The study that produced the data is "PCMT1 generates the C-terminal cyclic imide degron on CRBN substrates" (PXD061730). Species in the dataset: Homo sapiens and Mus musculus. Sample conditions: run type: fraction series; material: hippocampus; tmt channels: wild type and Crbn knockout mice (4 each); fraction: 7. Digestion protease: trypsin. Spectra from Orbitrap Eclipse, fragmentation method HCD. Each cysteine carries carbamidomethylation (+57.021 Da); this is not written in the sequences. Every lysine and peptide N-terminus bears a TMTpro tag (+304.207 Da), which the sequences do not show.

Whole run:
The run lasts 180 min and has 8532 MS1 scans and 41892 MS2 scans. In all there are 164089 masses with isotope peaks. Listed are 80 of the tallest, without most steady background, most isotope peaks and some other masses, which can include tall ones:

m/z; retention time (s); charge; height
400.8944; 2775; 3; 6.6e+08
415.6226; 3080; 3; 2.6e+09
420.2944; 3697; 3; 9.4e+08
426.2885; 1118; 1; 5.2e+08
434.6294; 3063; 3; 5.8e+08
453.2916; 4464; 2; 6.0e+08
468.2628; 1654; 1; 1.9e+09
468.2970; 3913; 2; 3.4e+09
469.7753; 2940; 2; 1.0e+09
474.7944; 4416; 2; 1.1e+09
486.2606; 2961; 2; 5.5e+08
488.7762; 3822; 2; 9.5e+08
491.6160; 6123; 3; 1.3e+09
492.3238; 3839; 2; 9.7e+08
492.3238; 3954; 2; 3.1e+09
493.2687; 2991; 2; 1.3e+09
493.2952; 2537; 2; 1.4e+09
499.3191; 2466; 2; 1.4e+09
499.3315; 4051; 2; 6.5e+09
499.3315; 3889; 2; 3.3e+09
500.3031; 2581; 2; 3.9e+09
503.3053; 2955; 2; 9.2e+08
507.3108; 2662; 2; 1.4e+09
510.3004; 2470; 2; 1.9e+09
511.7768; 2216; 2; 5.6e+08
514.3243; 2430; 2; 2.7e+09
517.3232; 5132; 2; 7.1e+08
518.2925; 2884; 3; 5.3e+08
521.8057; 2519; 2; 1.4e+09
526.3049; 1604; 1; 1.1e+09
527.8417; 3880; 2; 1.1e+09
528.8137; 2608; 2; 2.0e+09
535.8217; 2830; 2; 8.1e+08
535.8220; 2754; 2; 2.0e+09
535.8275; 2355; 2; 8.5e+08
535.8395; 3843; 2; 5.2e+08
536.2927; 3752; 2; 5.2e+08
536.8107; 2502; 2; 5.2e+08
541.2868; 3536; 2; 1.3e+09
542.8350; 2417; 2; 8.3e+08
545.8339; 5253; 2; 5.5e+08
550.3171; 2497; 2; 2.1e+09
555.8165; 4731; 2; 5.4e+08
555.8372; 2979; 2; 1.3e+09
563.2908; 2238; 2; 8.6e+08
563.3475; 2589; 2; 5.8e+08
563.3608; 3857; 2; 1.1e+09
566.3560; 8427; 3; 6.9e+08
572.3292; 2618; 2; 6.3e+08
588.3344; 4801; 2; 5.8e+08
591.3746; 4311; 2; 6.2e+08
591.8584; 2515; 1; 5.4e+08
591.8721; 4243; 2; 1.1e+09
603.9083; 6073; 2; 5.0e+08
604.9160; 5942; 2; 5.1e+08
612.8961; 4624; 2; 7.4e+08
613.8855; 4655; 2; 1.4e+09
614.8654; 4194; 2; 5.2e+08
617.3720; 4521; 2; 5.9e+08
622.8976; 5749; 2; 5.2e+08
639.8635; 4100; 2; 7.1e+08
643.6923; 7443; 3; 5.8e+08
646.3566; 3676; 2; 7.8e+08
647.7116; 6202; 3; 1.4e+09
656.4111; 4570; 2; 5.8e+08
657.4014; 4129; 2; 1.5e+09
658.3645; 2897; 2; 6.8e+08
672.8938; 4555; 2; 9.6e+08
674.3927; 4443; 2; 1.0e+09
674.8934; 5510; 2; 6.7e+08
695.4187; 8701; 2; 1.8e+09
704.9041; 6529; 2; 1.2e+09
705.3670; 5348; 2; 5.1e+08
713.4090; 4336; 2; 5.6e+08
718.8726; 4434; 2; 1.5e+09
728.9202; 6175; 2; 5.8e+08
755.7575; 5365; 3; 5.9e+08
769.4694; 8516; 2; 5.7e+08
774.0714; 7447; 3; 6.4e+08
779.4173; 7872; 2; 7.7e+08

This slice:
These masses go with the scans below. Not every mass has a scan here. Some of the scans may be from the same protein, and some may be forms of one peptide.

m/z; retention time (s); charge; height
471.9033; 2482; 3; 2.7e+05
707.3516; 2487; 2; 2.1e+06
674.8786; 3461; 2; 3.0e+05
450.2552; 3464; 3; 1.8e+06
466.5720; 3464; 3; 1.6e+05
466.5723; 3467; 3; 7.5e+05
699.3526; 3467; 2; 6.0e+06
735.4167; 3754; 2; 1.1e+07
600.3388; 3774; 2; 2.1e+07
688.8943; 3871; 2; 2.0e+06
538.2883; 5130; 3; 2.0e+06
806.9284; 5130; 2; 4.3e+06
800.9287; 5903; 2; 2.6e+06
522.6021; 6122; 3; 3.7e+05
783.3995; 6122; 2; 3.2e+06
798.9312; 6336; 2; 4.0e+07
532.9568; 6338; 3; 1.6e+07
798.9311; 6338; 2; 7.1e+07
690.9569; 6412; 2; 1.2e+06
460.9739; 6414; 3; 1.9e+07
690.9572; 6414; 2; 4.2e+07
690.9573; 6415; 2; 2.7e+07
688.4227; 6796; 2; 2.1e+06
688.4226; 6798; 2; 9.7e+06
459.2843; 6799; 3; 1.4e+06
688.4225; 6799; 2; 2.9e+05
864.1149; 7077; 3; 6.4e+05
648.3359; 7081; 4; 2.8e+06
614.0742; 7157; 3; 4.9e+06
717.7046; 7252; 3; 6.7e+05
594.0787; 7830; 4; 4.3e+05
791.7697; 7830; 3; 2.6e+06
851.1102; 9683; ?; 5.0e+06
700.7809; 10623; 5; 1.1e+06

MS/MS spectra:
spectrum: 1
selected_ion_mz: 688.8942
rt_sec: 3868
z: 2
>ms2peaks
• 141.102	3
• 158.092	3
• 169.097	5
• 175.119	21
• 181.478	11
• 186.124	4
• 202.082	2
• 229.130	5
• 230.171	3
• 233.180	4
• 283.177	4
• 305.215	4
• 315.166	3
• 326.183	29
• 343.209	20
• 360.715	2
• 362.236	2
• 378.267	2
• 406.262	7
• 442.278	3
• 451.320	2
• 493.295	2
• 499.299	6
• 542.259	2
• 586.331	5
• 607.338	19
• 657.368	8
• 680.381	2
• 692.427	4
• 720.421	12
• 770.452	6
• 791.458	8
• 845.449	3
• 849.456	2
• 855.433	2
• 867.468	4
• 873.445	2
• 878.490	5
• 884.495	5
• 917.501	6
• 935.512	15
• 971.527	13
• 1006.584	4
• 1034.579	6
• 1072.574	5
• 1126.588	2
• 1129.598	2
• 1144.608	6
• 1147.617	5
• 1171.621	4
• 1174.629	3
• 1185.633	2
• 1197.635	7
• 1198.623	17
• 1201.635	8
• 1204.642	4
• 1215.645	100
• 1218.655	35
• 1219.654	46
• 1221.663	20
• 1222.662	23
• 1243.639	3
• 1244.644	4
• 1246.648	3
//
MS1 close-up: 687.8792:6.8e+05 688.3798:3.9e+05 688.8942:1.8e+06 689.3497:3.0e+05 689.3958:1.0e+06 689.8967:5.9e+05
Hits:
#1 TSNLASGVPAR [firm, 99%]
From: Ig kappa chain V-IV region S107B (P01680)
Identified fragments:
- y(1)-NH3, 158.09
- y(1), 175.12
- y(2)-NH3, 229.13
- tag ion, 305.22
- SNL internal, 315.17
- y(3)-NH3, 326.18
- y(3), 343.21
- a(1), 378.27
- b(1), 406.26
- y(4), 442.28
- b(2), 493.30
- y(5), 499.30
- y(6), 586.33
- b(3), 607.34
- y(7), 657.37
- prec-NH3++, 680.38
- a(4), 692.43
- b(4), 720.42
- y(8), 770.45
- b(5), 791.46
- y(9)-NH3, 867.47
- b(6), 878.49
- y(9), 884.50
- b(7)-H2O, 917.50
- b(7), 935.51
- y(10), 971.53
- a(8), 1006.58
- b(8), 1034.58

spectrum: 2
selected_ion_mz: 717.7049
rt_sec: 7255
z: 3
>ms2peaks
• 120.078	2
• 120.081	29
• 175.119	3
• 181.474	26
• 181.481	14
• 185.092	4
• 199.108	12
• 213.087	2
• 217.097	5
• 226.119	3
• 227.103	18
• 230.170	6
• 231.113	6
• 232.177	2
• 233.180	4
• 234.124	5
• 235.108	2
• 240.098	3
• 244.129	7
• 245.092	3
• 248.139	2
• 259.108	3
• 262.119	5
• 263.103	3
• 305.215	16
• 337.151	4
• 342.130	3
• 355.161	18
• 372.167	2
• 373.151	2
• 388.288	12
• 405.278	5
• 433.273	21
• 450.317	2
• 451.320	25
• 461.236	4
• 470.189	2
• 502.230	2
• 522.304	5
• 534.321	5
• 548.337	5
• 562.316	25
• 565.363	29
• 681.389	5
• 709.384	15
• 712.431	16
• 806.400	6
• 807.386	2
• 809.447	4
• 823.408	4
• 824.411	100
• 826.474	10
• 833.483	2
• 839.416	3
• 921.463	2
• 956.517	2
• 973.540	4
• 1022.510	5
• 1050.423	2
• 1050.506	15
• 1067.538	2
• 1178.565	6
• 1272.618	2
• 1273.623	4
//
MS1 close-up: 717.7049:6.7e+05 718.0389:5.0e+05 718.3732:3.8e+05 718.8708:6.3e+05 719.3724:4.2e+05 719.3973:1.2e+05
Hits:
#1 QEFDPEQFNFNK [firm, 99%]
From: GDP-D-glucose phosphorylase 1 (Gdpgp1, Q3TLS3)
Identified fragments:
- imm F, 120.08
- DP-CO internal, 185.09
- PE-CO internal, 199.11
- DP internal, 213.09
- PE internal, 227.10
- FN-CO internal, 234.12
- FD-CO internal, 235.11
- FN internal, 262.12
- FD internal, 263.10
- tag ion, 305.22
- PEQ-H2O internal, 337.15
- DPE internal, 342.13
- PEQ internal, 355.16
- a(1), 405.28
- b(1), 433.27
- y(1), 451.32
- DPEQ internal, 470.19
- PEQF internal, 502.23
- a(2), 534.32
- y(2)-NH3, 548.34
- b(2), 562.32
- y(2), 565.36
- a(3), 681.39
- b(3), 709.38
- y(3), 712.43
- b(4)-H2O, 806.40
- b(4)-NH3, 807.39
- y(4)-NH3, 809.45
- b(4), 824.41
- y(4), 826.47
- b(5), 921.46
- y(5)-NH3, 956.52
- y(5), 973.54
- a(6), 1022.51
- b(6), 1050.51
- b(7), 1178.57

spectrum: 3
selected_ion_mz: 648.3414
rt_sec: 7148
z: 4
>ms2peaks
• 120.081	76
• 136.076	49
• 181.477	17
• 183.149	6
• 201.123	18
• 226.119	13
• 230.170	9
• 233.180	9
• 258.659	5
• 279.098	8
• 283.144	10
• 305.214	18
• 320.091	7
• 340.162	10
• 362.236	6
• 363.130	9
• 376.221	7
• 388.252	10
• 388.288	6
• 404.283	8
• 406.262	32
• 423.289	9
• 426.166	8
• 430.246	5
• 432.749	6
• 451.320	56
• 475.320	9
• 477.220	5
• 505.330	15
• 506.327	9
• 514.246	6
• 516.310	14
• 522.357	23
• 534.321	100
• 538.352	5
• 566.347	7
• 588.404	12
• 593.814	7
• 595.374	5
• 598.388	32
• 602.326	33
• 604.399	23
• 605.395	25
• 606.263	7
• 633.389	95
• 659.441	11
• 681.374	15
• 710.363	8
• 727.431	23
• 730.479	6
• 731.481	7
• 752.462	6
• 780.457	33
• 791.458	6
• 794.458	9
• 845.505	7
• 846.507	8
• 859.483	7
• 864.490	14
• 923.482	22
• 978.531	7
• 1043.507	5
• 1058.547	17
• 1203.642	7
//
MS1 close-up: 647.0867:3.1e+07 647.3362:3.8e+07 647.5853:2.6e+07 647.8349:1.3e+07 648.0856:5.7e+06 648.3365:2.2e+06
Hits:
#1 TQVFYDISEPQNHEFK [firm, 99%]
From: Protein FAM151B (Fam151b, D3YUE4)
Identified fragments:
- imm F, 120.08
- imm Y, 136.08
- IS internal, 201.12
- PQ internal, 226.12
- YD internal, 279.10
- tag ion, 305.21
- PQN internal, 340.16
- b(1), 406.26
- FYD internal, 426.17
- y(4)++, 432.75
- y(1), 451.32
- PQNH internal, 477.22
- a(2), 506.33
- b(2)-H2O, 516.31
- b(2), 534.32
- y(7)-NH3++, 593.81
- y(2), 598.39
- y(7)++, 602.33
- a(3), 605.40
- PQNHE internal, 606.26
- b(3), 633.39
- y(9)++, 710.36
- y(3), 727.43
- a(4), 752.46
- b(4), 780.46
- y(4), 864.49
- y(5), 978.53
- b(6), 1058.55
- y(7), 1203.64
Further peaks fit a co-eluting peptide: GILAADESTGSIAK/3 at m/z 647.71, with b(2) 475.32, y(2) 522.36, b(3) 588.40, b(4) 659.44, b(5) 730.48, b(6) 845.51

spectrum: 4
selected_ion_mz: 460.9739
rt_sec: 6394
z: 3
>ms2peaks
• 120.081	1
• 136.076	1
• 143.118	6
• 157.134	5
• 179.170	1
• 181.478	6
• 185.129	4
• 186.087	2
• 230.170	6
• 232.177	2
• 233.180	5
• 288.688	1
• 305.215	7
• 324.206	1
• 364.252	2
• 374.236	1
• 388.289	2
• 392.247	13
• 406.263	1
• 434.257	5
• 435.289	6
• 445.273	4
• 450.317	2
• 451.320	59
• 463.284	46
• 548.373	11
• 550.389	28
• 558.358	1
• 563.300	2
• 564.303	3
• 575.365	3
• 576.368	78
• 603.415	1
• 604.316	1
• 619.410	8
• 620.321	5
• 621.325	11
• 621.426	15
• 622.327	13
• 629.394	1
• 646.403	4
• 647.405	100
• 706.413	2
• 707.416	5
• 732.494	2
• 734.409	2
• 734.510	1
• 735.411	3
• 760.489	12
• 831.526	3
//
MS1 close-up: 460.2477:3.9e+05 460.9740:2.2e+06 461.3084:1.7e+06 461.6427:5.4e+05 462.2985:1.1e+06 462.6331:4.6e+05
Hits:
#1 SALALAVK [firm, 99%]
From: Proteasome subunit alpha type-4 (Psma4, Q9R1P0)
Identified fragments:
- AL-CO internal, 157.13
- AL internal, 185.13
- tag ion, 305.22
- a(1), 364.25
- b(1), 392.25
- a(2), 435.29
- b(2)-H2O, 445.27
- y(1), 451.32
- b(2), 463.28
- a(3), 548.37
- y(2), 550.39
- b(3)-H2O, 558.36
- b(3), 576.37
- y(3)-H2O, 603.42
- a(4), 619.41
- y(3), 621.43
- b(4)-H2O, 629.39
- b(4), 647.41
- a(5), 732.49
- y(4), 734.51
- b(5), 760.49
- b(6), 831.53

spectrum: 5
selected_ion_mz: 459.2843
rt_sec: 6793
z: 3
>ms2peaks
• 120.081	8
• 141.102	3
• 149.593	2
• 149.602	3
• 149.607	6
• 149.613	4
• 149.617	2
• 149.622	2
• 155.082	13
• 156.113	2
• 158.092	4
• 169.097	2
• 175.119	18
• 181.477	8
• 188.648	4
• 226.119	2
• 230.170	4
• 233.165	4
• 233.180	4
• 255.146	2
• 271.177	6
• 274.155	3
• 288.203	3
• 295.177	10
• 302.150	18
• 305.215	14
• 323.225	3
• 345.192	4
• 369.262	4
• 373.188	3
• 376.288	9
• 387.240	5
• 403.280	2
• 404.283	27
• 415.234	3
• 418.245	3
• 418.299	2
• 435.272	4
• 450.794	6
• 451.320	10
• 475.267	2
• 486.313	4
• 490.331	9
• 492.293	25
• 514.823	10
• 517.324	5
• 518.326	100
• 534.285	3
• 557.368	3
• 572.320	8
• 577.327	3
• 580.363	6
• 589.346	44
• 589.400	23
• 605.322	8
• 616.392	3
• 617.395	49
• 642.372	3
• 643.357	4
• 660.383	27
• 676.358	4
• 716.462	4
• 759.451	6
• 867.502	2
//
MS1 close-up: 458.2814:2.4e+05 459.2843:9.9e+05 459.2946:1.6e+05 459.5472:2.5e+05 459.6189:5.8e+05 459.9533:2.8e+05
Hits:
#1 VNVVAPGFIR [firm, 99%]
From: 3-oxoacyl-[acyl-carrier-protein] reductase (Cbr4, Q91VT4)
Identified fragments:
- imm F, 120.08
- AP-CO internal, 141.10
- PG internal, 155.08
- y(1)-NH3, 158.09
- AP internal, 169.10
- y(1), 175.12
- APG internal, 226.12
- y(2)-NH3, 271.18
- y(2), 288.20
- y(5)++, 295.18
- PGF internal, 302.15
- tag ion, 305.22
- APGF internal, 373.19
- a(1), 376.29
- b(1), 404.28
- PGFI internal, 415.23
- y(3)-NH3, 418.25
- y(3), 435.27
- y(4)-NH3, 475.27
- a(2), 490.33
- y(4), 492.29
- b(2), 518.33
- y(5)-NH3, 572.32
- y(5), 589.35
- a(3), 589.40
- b(3), 617.40
- y(6)-NH3, 643.36
- y(6), 660.38
- b(4), 716.46
- y(7), 759.45

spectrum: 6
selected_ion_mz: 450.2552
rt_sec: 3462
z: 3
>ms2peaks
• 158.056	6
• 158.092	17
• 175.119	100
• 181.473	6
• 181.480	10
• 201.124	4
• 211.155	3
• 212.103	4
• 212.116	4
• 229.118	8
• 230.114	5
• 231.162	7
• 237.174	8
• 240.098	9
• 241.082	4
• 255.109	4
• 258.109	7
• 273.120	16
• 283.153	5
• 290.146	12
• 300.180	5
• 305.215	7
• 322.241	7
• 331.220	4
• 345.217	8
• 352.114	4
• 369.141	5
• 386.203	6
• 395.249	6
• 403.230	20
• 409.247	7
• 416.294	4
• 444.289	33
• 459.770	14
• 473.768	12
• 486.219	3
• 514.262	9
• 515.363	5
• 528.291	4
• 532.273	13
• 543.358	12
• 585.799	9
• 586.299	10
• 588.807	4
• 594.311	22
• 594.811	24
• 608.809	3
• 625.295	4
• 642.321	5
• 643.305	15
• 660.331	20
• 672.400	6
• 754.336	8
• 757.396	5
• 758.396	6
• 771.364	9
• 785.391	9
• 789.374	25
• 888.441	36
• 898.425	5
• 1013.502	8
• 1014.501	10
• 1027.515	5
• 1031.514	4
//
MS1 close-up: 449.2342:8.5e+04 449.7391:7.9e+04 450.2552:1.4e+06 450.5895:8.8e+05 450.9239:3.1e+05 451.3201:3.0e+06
Hits:
#1 RVEQELDR [firm, 99%]
From: N-acylglucosamine 2-epimerase (Renbp, P82343)
Identified fragments:
- y(1)-NH3, 158.09
- y(1), 175.12
- VE-CO internal, 201.12
- VE internal, 229.12
- EQ-CO internal, 230.11
- b(1)++, 231.16
- EQ-H2O internal, 240.10
- EQ internal, 258.11
- y(2)-NH3, 273.12
- y(2), 290.15
- tag ion, 305.22
- b(3)++, 345.22
- y(3)-NH3, 386.20
- y(3), 403.23
- b(4)++, 409.25
- b(5)++, 473.77
- VEQE internal, 486.22
- y(4)-H2O, 514.26
- y(4), 532.27
- b(2)-NH3, 543.36
- y(5)-H2O, 642.32
- y(5)-NH3, 643.31
- y(5), 660.33
- b(3)-NH3, 672.40
- y(6)-H2O, 771.36
- y(6), 789.37
- y(7), 888.44

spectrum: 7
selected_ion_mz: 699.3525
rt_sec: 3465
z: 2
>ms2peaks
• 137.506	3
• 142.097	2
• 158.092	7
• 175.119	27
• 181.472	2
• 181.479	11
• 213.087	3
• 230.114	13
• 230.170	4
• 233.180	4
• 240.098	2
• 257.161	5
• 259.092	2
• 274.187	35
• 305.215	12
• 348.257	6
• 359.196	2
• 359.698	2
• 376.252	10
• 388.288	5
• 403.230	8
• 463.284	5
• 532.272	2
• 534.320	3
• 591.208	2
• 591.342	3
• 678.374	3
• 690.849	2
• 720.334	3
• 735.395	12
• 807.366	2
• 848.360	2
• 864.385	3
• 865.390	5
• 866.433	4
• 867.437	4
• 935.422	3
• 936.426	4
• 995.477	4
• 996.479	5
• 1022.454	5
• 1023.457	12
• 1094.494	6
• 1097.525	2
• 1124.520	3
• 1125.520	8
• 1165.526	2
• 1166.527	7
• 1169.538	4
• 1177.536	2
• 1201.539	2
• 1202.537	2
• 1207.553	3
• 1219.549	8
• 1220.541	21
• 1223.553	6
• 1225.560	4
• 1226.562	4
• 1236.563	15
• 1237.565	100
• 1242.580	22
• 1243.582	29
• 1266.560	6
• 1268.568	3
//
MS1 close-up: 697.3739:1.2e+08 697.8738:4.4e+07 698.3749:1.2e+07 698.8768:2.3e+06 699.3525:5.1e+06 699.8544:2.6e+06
Hits:
#1 ASAGSGMEEVR [firm, 99%]
From: Transmembrane protein 47 (Tmem47, Q9JJG6)
Identified fragments:
- y(1)-NH3, 158.09
- y(1), 175.12
- y(2)-NH3, 257.16
- y(2), 274.19
- tag ion, 305.22
- a(1), 348.26
- b(1), 376.25
- y(3), 403.23
- b(2), 463.28
- y(4), 532.27
- b(3), 534.32
- b(4), 591.34
- b(5), 678.37
- y(6), 720.33
- b(6), 735.40
- y(7), 807.37
- y(8), 864.39
- b(7), 866.43
- b(7) isotope, 867.44
- y(9), 935.42
- b(8), 995.48
- y(10), 1022.45
- b(9), 1124.52

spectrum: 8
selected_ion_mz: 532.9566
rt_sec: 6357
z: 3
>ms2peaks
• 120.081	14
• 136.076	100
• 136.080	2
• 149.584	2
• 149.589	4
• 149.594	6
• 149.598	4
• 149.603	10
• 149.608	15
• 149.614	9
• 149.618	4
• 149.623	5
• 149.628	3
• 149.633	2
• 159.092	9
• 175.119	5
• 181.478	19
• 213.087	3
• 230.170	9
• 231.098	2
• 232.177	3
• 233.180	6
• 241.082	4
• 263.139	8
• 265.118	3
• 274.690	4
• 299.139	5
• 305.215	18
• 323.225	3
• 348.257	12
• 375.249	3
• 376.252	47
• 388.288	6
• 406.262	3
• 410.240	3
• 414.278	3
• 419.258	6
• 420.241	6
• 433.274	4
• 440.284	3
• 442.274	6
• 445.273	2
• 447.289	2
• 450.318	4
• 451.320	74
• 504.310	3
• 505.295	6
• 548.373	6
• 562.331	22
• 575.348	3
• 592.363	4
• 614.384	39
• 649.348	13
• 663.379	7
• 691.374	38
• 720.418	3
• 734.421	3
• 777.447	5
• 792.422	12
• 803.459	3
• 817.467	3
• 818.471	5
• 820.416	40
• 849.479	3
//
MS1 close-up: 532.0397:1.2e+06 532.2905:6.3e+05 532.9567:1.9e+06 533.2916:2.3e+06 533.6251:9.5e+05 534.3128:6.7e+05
Hits:
#1 AWEEYYK [firm, 98%]
From: Far upstream element-binding protein 2 (Khsrp, Q3U0V1) (or a close relative)
Identified fragments:
- imm Y, 136.08
- imm W, 159.09
- tag ion, 305.22
- a(1), 348.26
- b(1), 376.25
- y(1), 451.32
- b(2), 562.33
- y(2), 614.38
- a(3), 663.38
- b(3), 691.37
- y(3), 777.45
- a(4), 792.42
- b(4), 820.42

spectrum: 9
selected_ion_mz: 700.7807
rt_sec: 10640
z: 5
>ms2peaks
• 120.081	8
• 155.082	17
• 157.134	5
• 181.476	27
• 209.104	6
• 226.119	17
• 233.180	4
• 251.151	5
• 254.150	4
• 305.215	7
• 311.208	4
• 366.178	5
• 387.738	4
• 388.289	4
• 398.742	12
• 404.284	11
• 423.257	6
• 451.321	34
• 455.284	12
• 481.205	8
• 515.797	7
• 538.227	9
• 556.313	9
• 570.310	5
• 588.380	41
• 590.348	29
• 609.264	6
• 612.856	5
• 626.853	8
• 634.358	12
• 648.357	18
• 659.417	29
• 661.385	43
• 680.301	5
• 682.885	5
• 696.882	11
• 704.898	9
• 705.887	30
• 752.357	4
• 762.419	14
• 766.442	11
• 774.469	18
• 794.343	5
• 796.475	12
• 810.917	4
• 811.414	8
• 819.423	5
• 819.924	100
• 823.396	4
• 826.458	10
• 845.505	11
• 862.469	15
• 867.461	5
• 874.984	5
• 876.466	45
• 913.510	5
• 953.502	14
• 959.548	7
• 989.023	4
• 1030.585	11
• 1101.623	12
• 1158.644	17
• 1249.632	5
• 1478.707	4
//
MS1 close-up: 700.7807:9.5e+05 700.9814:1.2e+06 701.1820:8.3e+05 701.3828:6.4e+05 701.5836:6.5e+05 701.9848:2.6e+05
Hits: unidentified

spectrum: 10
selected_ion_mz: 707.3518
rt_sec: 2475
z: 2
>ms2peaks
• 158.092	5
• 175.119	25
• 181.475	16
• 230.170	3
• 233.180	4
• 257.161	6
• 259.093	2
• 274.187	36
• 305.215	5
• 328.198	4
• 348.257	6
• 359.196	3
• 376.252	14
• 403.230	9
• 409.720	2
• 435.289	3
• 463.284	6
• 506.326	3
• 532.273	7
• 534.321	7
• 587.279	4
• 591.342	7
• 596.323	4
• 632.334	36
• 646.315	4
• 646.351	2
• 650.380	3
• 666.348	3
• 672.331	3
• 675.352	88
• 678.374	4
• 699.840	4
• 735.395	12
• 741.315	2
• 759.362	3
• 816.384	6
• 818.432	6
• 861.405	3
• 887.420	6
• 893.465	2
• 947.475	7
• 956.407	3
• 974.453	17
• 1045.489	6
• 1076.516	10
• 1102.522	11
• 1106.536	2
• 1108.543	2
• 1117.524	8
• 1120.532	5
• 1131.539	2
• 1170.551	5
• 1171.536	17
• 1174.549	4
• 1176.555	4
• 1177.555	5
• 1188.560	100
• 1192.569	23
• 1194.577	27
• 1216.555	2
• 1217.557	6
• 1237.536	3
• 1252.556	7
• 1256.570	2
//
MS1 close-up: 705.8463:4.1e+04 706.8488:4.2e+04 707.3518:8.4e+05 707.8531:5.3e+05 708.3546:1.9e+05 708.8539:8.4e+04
Relative to scan 7, this peptide measures about 16.00 Da heavier. Recurring here: scan 7's b(3), b(4), b(5), b(6), y(1), y(2), y(3) and y(4).
Hits:
#1 ASAGSGM[+15.9949]EEVR [firm, 99%]
From: Transmembrane protein 47 (Tmem47, Q9JJG6)
Identified fragments:
- y(1)-NH3, 158.09
- y(1), 175.12
- y(2)-NH3, 257.16
- y(2), 274.19
- tag ion, 305.22
- a(1), 348.26
- b(1), 376.25
- y(3), 403.23
- a(2), 435.29
- b(2), 463.28
- a(3), 506.33
- y(4), 532.27
- b(3), 534.32
- b(4), 591.34
- a(5), 650.38
- y(6)-CH4SO, 672.33
- prec-CH4SO++, 675.35
- b(5), 678.37
- b(6), 735.40
- y(7)-CH4SO, 759.36
- y(8)-CH4SO, 816.38
- b(7)-CH4SO, 818.43
- y(9)-CH4SO, 887.42
- b(8)-CH4SO, 947.48
- y(10)-CH4SO, 974.45
- b(9)-CH4SO, 1076.52

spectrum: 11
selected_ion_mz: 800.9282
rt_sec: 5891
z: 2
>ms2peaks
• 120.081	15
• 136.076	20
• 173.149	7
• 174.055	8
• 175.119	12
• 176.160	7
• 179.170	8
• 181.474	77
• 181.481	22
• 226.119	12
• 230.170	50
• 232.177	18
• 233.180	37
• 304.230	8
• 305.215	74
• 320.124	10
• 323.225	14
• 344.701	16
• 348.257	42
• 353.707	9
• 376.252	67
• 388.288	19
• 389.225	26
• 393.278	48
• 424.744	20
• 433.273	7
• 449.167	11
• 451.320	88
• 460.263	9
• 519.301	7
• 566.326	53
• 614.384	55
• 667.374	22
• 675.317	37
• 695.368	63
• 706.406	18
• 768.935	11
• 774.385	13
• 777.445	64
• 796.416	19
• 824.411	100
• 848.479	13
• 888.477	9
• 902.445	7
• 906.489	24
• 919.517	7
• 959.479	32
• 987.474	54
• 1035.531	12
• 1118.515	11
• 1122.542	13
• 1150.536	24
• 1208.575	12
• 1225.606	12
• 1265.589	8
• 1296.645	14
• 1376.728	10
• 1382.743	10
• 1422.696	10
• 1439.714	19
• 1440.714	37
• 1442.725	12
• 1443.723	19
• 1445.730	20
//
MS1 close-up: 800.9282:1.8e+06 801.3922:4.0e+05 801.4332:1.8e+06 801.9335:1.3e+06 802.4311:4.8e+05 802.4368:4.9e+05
Compared with scan 8, this peptide measures about 3.99 Da heavier. The peaks in common include that scan's b(1), y(1), y(2) and y(3). Moved by the same mass: that scan's b(2) to 566.33, b(3) to 695.37, b(4) to 824.41.
Hits:
#1 AW[+3.9949]EEYYK [good, 90%]
From: Far upstream element-binding protein 2 (Khsrp, Q3U0V1) (or a close relative)
Identified fragments:
- imm Y, 136.08
- tag ion, 305.22
- W[+3.9949]E internal, 320.12
- a(1), 348.26
- b(1), 376.25
- W[+3.9949]EE internal, 449.17
- y(1), 451.32
- b(2), 566.33
- y(2), 614.38
- a(3), 667.37
- b(3), 695.37
- y(3), 777.45
- a(4), 796.42
- b(4), 824.41
- y(4)-H2O, 888.48
- y(4), 906.49
- a(5), 959.48
- b(5), 987.47
- y(5), 1035.53
- a(6), 1122.54
- b(6), 1150.54
- y(6)-NH3, 1208.58
- y(6), 1225.61

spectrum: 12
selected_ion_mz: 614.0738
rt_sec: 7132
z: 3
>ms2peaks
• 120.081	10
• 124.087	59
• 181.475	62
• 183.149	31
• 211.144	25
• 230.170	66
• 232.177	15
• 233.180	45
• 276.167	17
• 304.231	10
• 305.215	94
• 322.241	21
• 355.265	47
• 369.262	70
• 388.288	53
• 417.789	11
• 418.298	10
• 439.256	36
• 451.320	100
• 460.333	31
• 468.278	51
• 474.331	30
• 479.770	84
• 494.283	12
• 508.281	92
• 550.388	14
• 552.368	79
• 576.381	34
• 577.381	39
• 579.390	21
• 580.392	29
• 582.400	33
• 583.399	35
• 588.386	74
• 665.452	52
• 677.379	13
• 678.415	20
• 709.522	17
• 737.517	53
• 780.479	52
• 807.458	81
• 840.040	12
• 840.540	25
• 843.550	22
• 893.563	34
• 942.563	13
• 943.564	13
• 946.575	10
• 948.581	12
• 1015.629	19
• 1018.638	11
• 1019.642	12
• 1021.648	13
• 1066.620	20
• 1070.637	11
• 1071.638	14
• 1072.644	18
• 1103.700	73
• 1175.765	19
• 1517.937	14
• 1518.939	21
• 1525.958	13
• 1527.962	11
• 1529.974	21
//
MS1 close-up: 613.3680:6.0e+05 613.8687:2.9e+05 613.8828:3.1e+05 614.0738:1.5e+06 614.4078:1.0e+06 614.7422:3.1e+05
Hits:
#1 KPIIDITK [firm, 99%]
From: Leucine zipper transcription factor-like protein 1 (Lztfl1, Q9JHQ5)
Identified fragments:
- tag ion, 305.22
- b(1)++, 369.26
- b(2)++, 417.79
- PIID internal, 439.26
- y(1), 451.32
- b(3)++, 474.33
- y(2), 552.37
- b(5)++, 588.39
- y(3), 665.45
- a(1), 709.52
- b(1), 737.52
- y(4), 780.48
- y(5), 893.56
- y(7), 1103.70
- b(5), 1175.77

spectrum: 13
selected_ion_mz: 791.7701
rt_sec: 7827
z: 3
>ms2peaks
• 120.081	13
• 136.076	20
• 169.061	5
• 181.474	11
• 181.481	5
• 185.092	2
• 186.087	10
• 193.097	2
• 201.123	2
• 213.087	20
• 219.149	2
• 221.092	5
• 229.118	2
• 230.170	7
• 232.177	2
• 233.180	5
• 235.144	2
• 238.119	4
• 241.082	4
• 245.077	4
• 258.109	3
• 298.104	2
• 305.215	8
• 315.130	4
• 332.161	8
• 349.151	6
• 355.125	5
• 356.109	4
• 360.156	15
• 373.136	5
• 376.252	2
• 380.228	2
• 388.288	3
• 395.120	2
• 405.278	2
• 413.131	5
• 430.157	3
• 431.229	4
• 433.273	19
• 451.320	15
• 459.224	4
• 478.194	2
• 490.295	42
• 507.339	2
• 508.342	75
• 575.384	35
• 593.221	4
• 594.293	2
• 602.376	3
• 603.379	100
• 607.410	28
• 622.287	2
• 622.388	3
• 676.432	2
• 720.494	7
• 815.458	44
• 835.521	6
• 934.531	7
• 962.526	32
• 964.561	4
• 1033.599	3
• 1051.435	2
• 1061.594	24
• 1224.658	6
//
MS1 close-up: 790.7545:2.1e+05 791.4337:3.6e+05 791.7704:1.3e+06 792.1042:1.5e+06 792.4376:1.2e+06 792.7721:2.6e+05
Hits:
#1 QGIPDFVYGQEDLVGK [firm, 99%]
From: GDP-D-glucose phosphorylase 1 (Gdpgp1, Q3TLS3)
Identified fragments:
- imm F, 120.08
- imm Y, 136.08
- PD-CO internal, 185.09
- GQ internal, 186.09
- YG-CO internal, 193.10
- DL-CO internal, 201.12
- PD internal, 213.09
- YG internal, 221.09
- DL internal, 229.12
- ED internal, 245.08
- QE internal, 258.11
- tag ion, 305.22
- GQE internal, 315.13
- YGQ internal, 349.15
- QED-H2O internal, 355.13
- PDF internal, 360.16
- QED internal, 373.14
- a(1), 405.28
- GQED internal, 430.16
- b(1), 433.27
- y(1), 451.32
- PDFV internal, 459.22
- YGQE internal, 478.19
- b(2), 490.30
- y(2), 508.34
- a(3), 575.38
- b(3), 603.38
- y(3), 607.41
- PDFVY internal, 622.29
- y(4), 720.49
- b(5), 815.46
- y(5), 835.52
- a(6), 934.53
- b(6), 962.53
- y(6), 964.56
- a(7), 1033.60
- b(7), 1061.59
- b(8), 1224.66

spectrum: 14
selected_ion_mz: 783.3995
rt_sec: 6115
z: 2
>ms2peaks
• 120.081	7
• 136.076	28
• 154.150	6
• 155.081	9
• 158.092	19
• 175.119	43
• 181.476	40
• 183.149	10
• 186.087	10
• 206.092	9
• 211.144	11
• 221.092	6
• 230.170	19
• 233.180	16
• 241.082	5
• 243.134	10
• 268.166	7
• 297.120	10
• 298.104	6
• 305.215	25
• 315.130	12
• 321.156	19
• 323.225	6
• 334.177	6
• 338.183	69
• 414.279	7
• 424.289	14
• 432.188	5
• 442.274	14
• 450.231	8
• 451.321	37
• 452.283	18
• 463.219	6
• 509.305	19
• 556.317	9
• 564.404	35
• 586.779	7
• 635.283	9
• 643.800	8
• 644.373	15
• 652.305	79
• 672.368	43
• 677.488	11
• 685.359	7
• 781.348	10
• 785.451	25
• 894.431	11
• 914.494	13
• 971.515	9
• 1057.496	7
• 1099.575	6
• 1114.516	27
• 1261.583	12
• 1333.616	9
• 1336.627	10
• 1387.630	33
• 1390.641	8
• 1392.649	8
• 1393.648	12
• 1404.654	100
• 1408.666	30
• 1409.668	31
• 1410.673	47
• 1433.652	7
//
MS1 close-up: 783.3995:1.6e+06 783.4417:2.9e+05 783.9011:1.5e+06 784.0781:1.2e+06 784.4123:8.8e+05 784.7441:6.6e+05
Hits:
#1 FGYLEGQEYR [firm, 99%]
From: Non-lysosomal glucosylceramidase (Gba2, Q69ZF3)
Identified fragments:
- imm F, 120.08
- imm Y, 136.08
- y(1)-NH3, 158.09
- y(1), 175.12
- GQ internal, 186.09
- GY internal, 221.09
- LE internal, 243.13
- EGQ-H2O internal, 297.12
- tag ion, 305.22
- EGQ internal, 315.13
- y(2)-NH3, 321.16
- GYL internal, 334.18
- y(2), 338.18
- a(1), 424.29
- b(1), 452.28
- GYLE internal, 463.22
- b(2), 509.31
- y(5)-NH3, 635.28
- a(3), 644.37
- y(5), 652.31
- b(3), 672.37
- y(6), 781.35
- b(4), 785.45
- y(7), 894.43
- b(5), 914.49
- b(6), 971.52
- y(8), 1057.50
- b(7), 1099.58
- y(9), 1114.52

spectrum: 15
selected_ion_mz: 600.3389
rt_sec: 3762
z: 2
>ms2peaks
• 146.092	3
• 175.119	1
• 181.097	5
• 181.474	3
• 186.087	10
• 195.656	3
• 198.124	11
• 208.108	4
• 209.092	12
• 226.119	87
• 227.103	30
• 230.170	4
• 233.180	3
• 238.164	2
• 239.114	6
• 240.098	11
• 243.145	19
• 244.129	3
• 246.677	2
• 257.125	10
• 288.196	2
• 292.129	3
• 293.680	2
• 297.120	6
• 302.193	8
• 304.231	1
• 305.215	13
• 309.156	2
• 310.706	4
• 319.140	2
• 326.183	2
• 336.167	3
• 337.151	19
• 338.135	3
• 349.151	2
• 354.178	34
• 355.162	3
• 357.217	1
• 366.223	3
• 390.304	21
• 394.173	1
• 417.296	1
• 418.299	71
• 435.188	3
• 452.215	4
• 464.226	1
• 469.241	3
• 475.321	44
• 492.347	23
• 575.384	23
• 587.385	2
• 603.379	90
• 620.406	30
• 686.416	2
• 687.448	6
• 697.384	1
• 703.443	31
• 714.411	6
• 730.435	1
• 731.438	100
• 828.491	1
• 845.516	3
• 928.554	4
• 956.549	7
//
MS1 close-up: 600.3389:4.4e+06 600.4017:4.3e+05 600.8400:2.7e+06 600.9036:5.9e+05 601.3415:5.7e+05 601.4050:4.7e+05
Hits:
#1 IGQQPQQP [firm, 99%]
From: Far upstream element-binding protein 2 (Khsrp, Q3U0V1)
Identified fragments:
- GQ internal, 186.09
- y(2)-H2O, 226.12
- y(2)-NH3, 227.10
- y(2), 244.13
- QQ internal, 257.13
- tag ion, 305.22
- y(3)-H2O, 354.18
- y(3)-NH3, 355.16
- a(1), 390.30
- b(1), 418.30
- y(4)-NH3, 452.22
- y(4), 469.24
- b(2), 475.32
- a(3), 575.38
- b(3), 603.38
- a(4), 703.44
- b(4)-NH3, 714.41
- b(4), 731.44
- b(5), 828.49
- a(6), 928.55
- b(6), 956.55

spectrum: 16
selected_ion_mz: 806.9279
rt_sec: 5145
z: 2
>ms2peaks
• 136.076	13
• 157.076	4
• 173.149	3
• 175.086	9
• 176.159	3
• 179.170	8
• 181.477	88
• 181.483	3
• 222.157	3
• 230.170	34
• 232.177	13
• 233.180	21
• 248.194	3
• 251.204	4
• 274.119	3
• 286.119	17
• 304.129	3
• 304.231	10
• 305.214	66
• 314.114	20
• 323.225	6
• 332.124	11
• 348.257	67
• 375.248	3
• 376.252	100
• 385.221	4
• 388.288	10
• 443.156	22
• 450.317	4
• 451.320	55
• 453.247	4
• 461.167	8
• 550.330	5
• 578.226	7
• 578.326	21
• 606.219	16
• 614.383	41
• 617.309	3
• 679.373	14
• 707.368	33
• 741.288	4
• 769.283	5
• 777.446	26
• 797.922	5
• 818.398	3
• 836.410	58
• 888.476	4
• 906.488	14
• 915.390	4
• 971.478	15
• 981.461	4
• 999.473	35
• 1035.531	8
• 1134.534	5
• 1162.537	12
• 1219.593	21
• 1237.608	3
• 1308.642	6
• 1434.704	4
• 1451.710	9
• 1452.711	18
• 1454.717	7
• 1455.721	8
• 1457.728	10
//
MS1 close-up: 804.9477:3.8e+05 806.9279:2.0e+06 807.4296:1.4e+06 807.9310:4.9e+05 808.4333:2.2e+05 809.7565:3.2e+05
Against scan 8, this peptide measures about 15.99 Da heavier. Recurring here: that scan's b(1), y(1), y(2) and y(3). Shifted by that mass: scan 8's b(2) to 578.33, b(3) to 707.37, b(4) to 836.41.
Hits:
#1 AW[+15.9949]EEYYK [good, 90%]
From: Far upstream element-binding protein 2 (Khsrp, Q3U0V1) (or a close relative)
Identified fragments:
- imm Y, 136.08
- W[+15.9949]E-CO internal, 304.13
- tag ion, 305.21
- W[+15.9949]E-H2O internal, 314.11
- W[+15.9949]E internal, 332.12
- a(1), 348.26
- b(1), 376.25
- W[+15.9949]EE-H2O internal, 443.16
- y(1), 451.32
- W[+15.9949]EE internal, 461.17
- a(2), 550.33
- b(2), 578.33
- y(2), 614.38
- a(3), 679.37
- b(3), 707.37
- y(3), 777.45
- prec-H2O++, 797.92
- b(4)-H2O, 818.40
- b(4), 836.41
- y(4)-H2O, 888.48
- y(4), 906.49
- a(5), 971.48
- b(5)-H2O, 981.46
- b(5), 999.47
- y(5), 1035.53
- b(6), 1162.54
- y(6)-H2O, 1219.59
- y(6), 1237.61

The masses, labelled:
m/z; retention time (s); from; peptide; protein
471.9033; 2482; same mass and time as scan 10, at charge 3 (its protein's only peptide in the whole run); ASAGSGM[+15.9949]EEVR; Tmem47 (rests on one peptide)
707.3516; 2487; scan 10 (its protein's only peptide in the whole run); ASAGSGM[+15.9949]EEVR; Tmem47 (rests on one peptide)
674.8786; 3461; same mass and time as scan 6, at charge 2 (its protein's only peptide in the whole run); RVEQELDR; Renbp (rests on one peptide)
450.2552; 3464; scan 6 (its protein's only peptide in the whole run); RVEQELDR; Renbp (rests on one peptide)
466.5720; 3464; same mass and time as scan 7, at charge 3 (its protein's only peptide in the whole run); ASAGSGMEEVR; Tmem47 (rests on one peptide)
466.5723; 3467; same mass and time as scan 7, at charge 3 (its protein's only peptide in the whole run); ASAGSGMEEVR; Tmem47 (rests on one peptide)
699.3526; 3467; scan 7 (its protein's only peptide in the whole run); ASAGSGMEEVR; Tmem47 (rests on one peptide)
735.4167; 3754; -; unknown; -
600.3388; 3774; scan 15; IGQQPQQP; Khsrp
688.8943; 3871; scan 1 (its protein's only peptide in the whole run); TSNLASGVPAR; Ig kappa chain V-IV region S107B (P01680) (rests on one peptide)
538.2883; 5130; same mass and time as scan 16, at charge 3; AW[+15.9949]EEYYK; Khsrp (or a close relative)
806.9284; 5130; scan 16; AW[+15.9949]EEYYK; Khsrp (or a close relative)
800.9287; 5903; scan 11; AW[+3.9949]EEYYK; Khsrp (or a close relative)
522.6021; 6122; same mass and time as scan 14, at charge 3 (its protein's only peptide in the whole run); FGYLEGQEYR; Gba2 (rests on one peptide)
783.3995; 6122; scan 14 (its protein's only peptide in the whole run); FGYLEGQEYR; Gba2 (rests on one peptide)
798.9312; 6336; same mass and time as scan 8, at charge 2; AWEEYYK; Khsrp (or a close relative)
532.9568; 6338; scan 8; AWEEYYK; Khsrp (or a close relative)
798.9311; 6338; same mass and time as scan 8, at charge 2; AWEEYYK; Khsrp (or a close relative)
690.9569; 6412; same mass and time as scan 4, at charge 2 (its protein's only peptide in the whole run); SALALAVK; Psma4 (rests on one peptide)
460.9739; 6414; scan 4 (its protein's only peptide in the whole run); SALALAVK; Psma4 (rests on one peptide)
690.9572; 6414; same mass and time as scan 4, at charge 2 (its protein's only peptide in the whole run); SALALAVK; Psma4 (rests on one peptide)
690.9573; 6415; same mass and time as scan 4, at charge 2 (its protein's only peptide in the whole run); SALALAVK; Psma4 (rests on one peptide)
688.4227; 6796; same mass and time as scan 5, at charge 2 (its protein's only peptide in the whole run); VNVVAPGFIR; Cbr4 (rests on one peptide)
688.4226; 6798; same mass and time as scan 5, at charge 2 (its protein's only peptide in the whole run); VNVVAPGFIR; Cbr4 (rests on one peptide)
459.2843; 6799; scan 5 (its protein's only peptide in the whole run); VNVVAPGFIR; Cbr4 (rests on one peptide)
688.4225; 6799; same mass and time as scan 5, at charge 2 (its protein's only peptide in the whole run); VNVVAPGFIR; Cbr4 (rests on one peptide)
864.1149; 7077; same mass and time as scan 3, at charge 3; TQVFYDISEPQNHEFK; Fam151b
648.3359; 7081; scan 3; TQVFYDISEPQNHEFK; Fam151b
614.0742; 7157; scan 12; KPIIDITK; Lztfl1
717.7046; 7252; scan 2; QEFDPEQFNFNK; Gdpgp1
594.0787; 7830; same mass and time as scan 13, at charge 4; QGIPDFVYGQEDLVGK; Gdpgp1
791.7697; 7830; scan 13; QGIPDFVYGQEDLVGK; Gdpgp1
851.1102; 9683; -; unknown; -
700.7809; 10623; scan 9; unknown; -

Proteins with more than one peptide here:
- Scans 2 and 13: 2 peptides of GDP-D-glucose phosphorylase 1 (Gdpgp1, Q3TLS3). These scans cover residues 24-39 and 117-128 of its 386 residues.
- Scans 8, 11, 15 and 16: 2 peptides of Far upstream element-binding protein 2 (Khsrp, Q3U0V1). These scans cover residues 622-628 and 630-637 of its 748 residues. 1 of the peptides could also come from a close relative.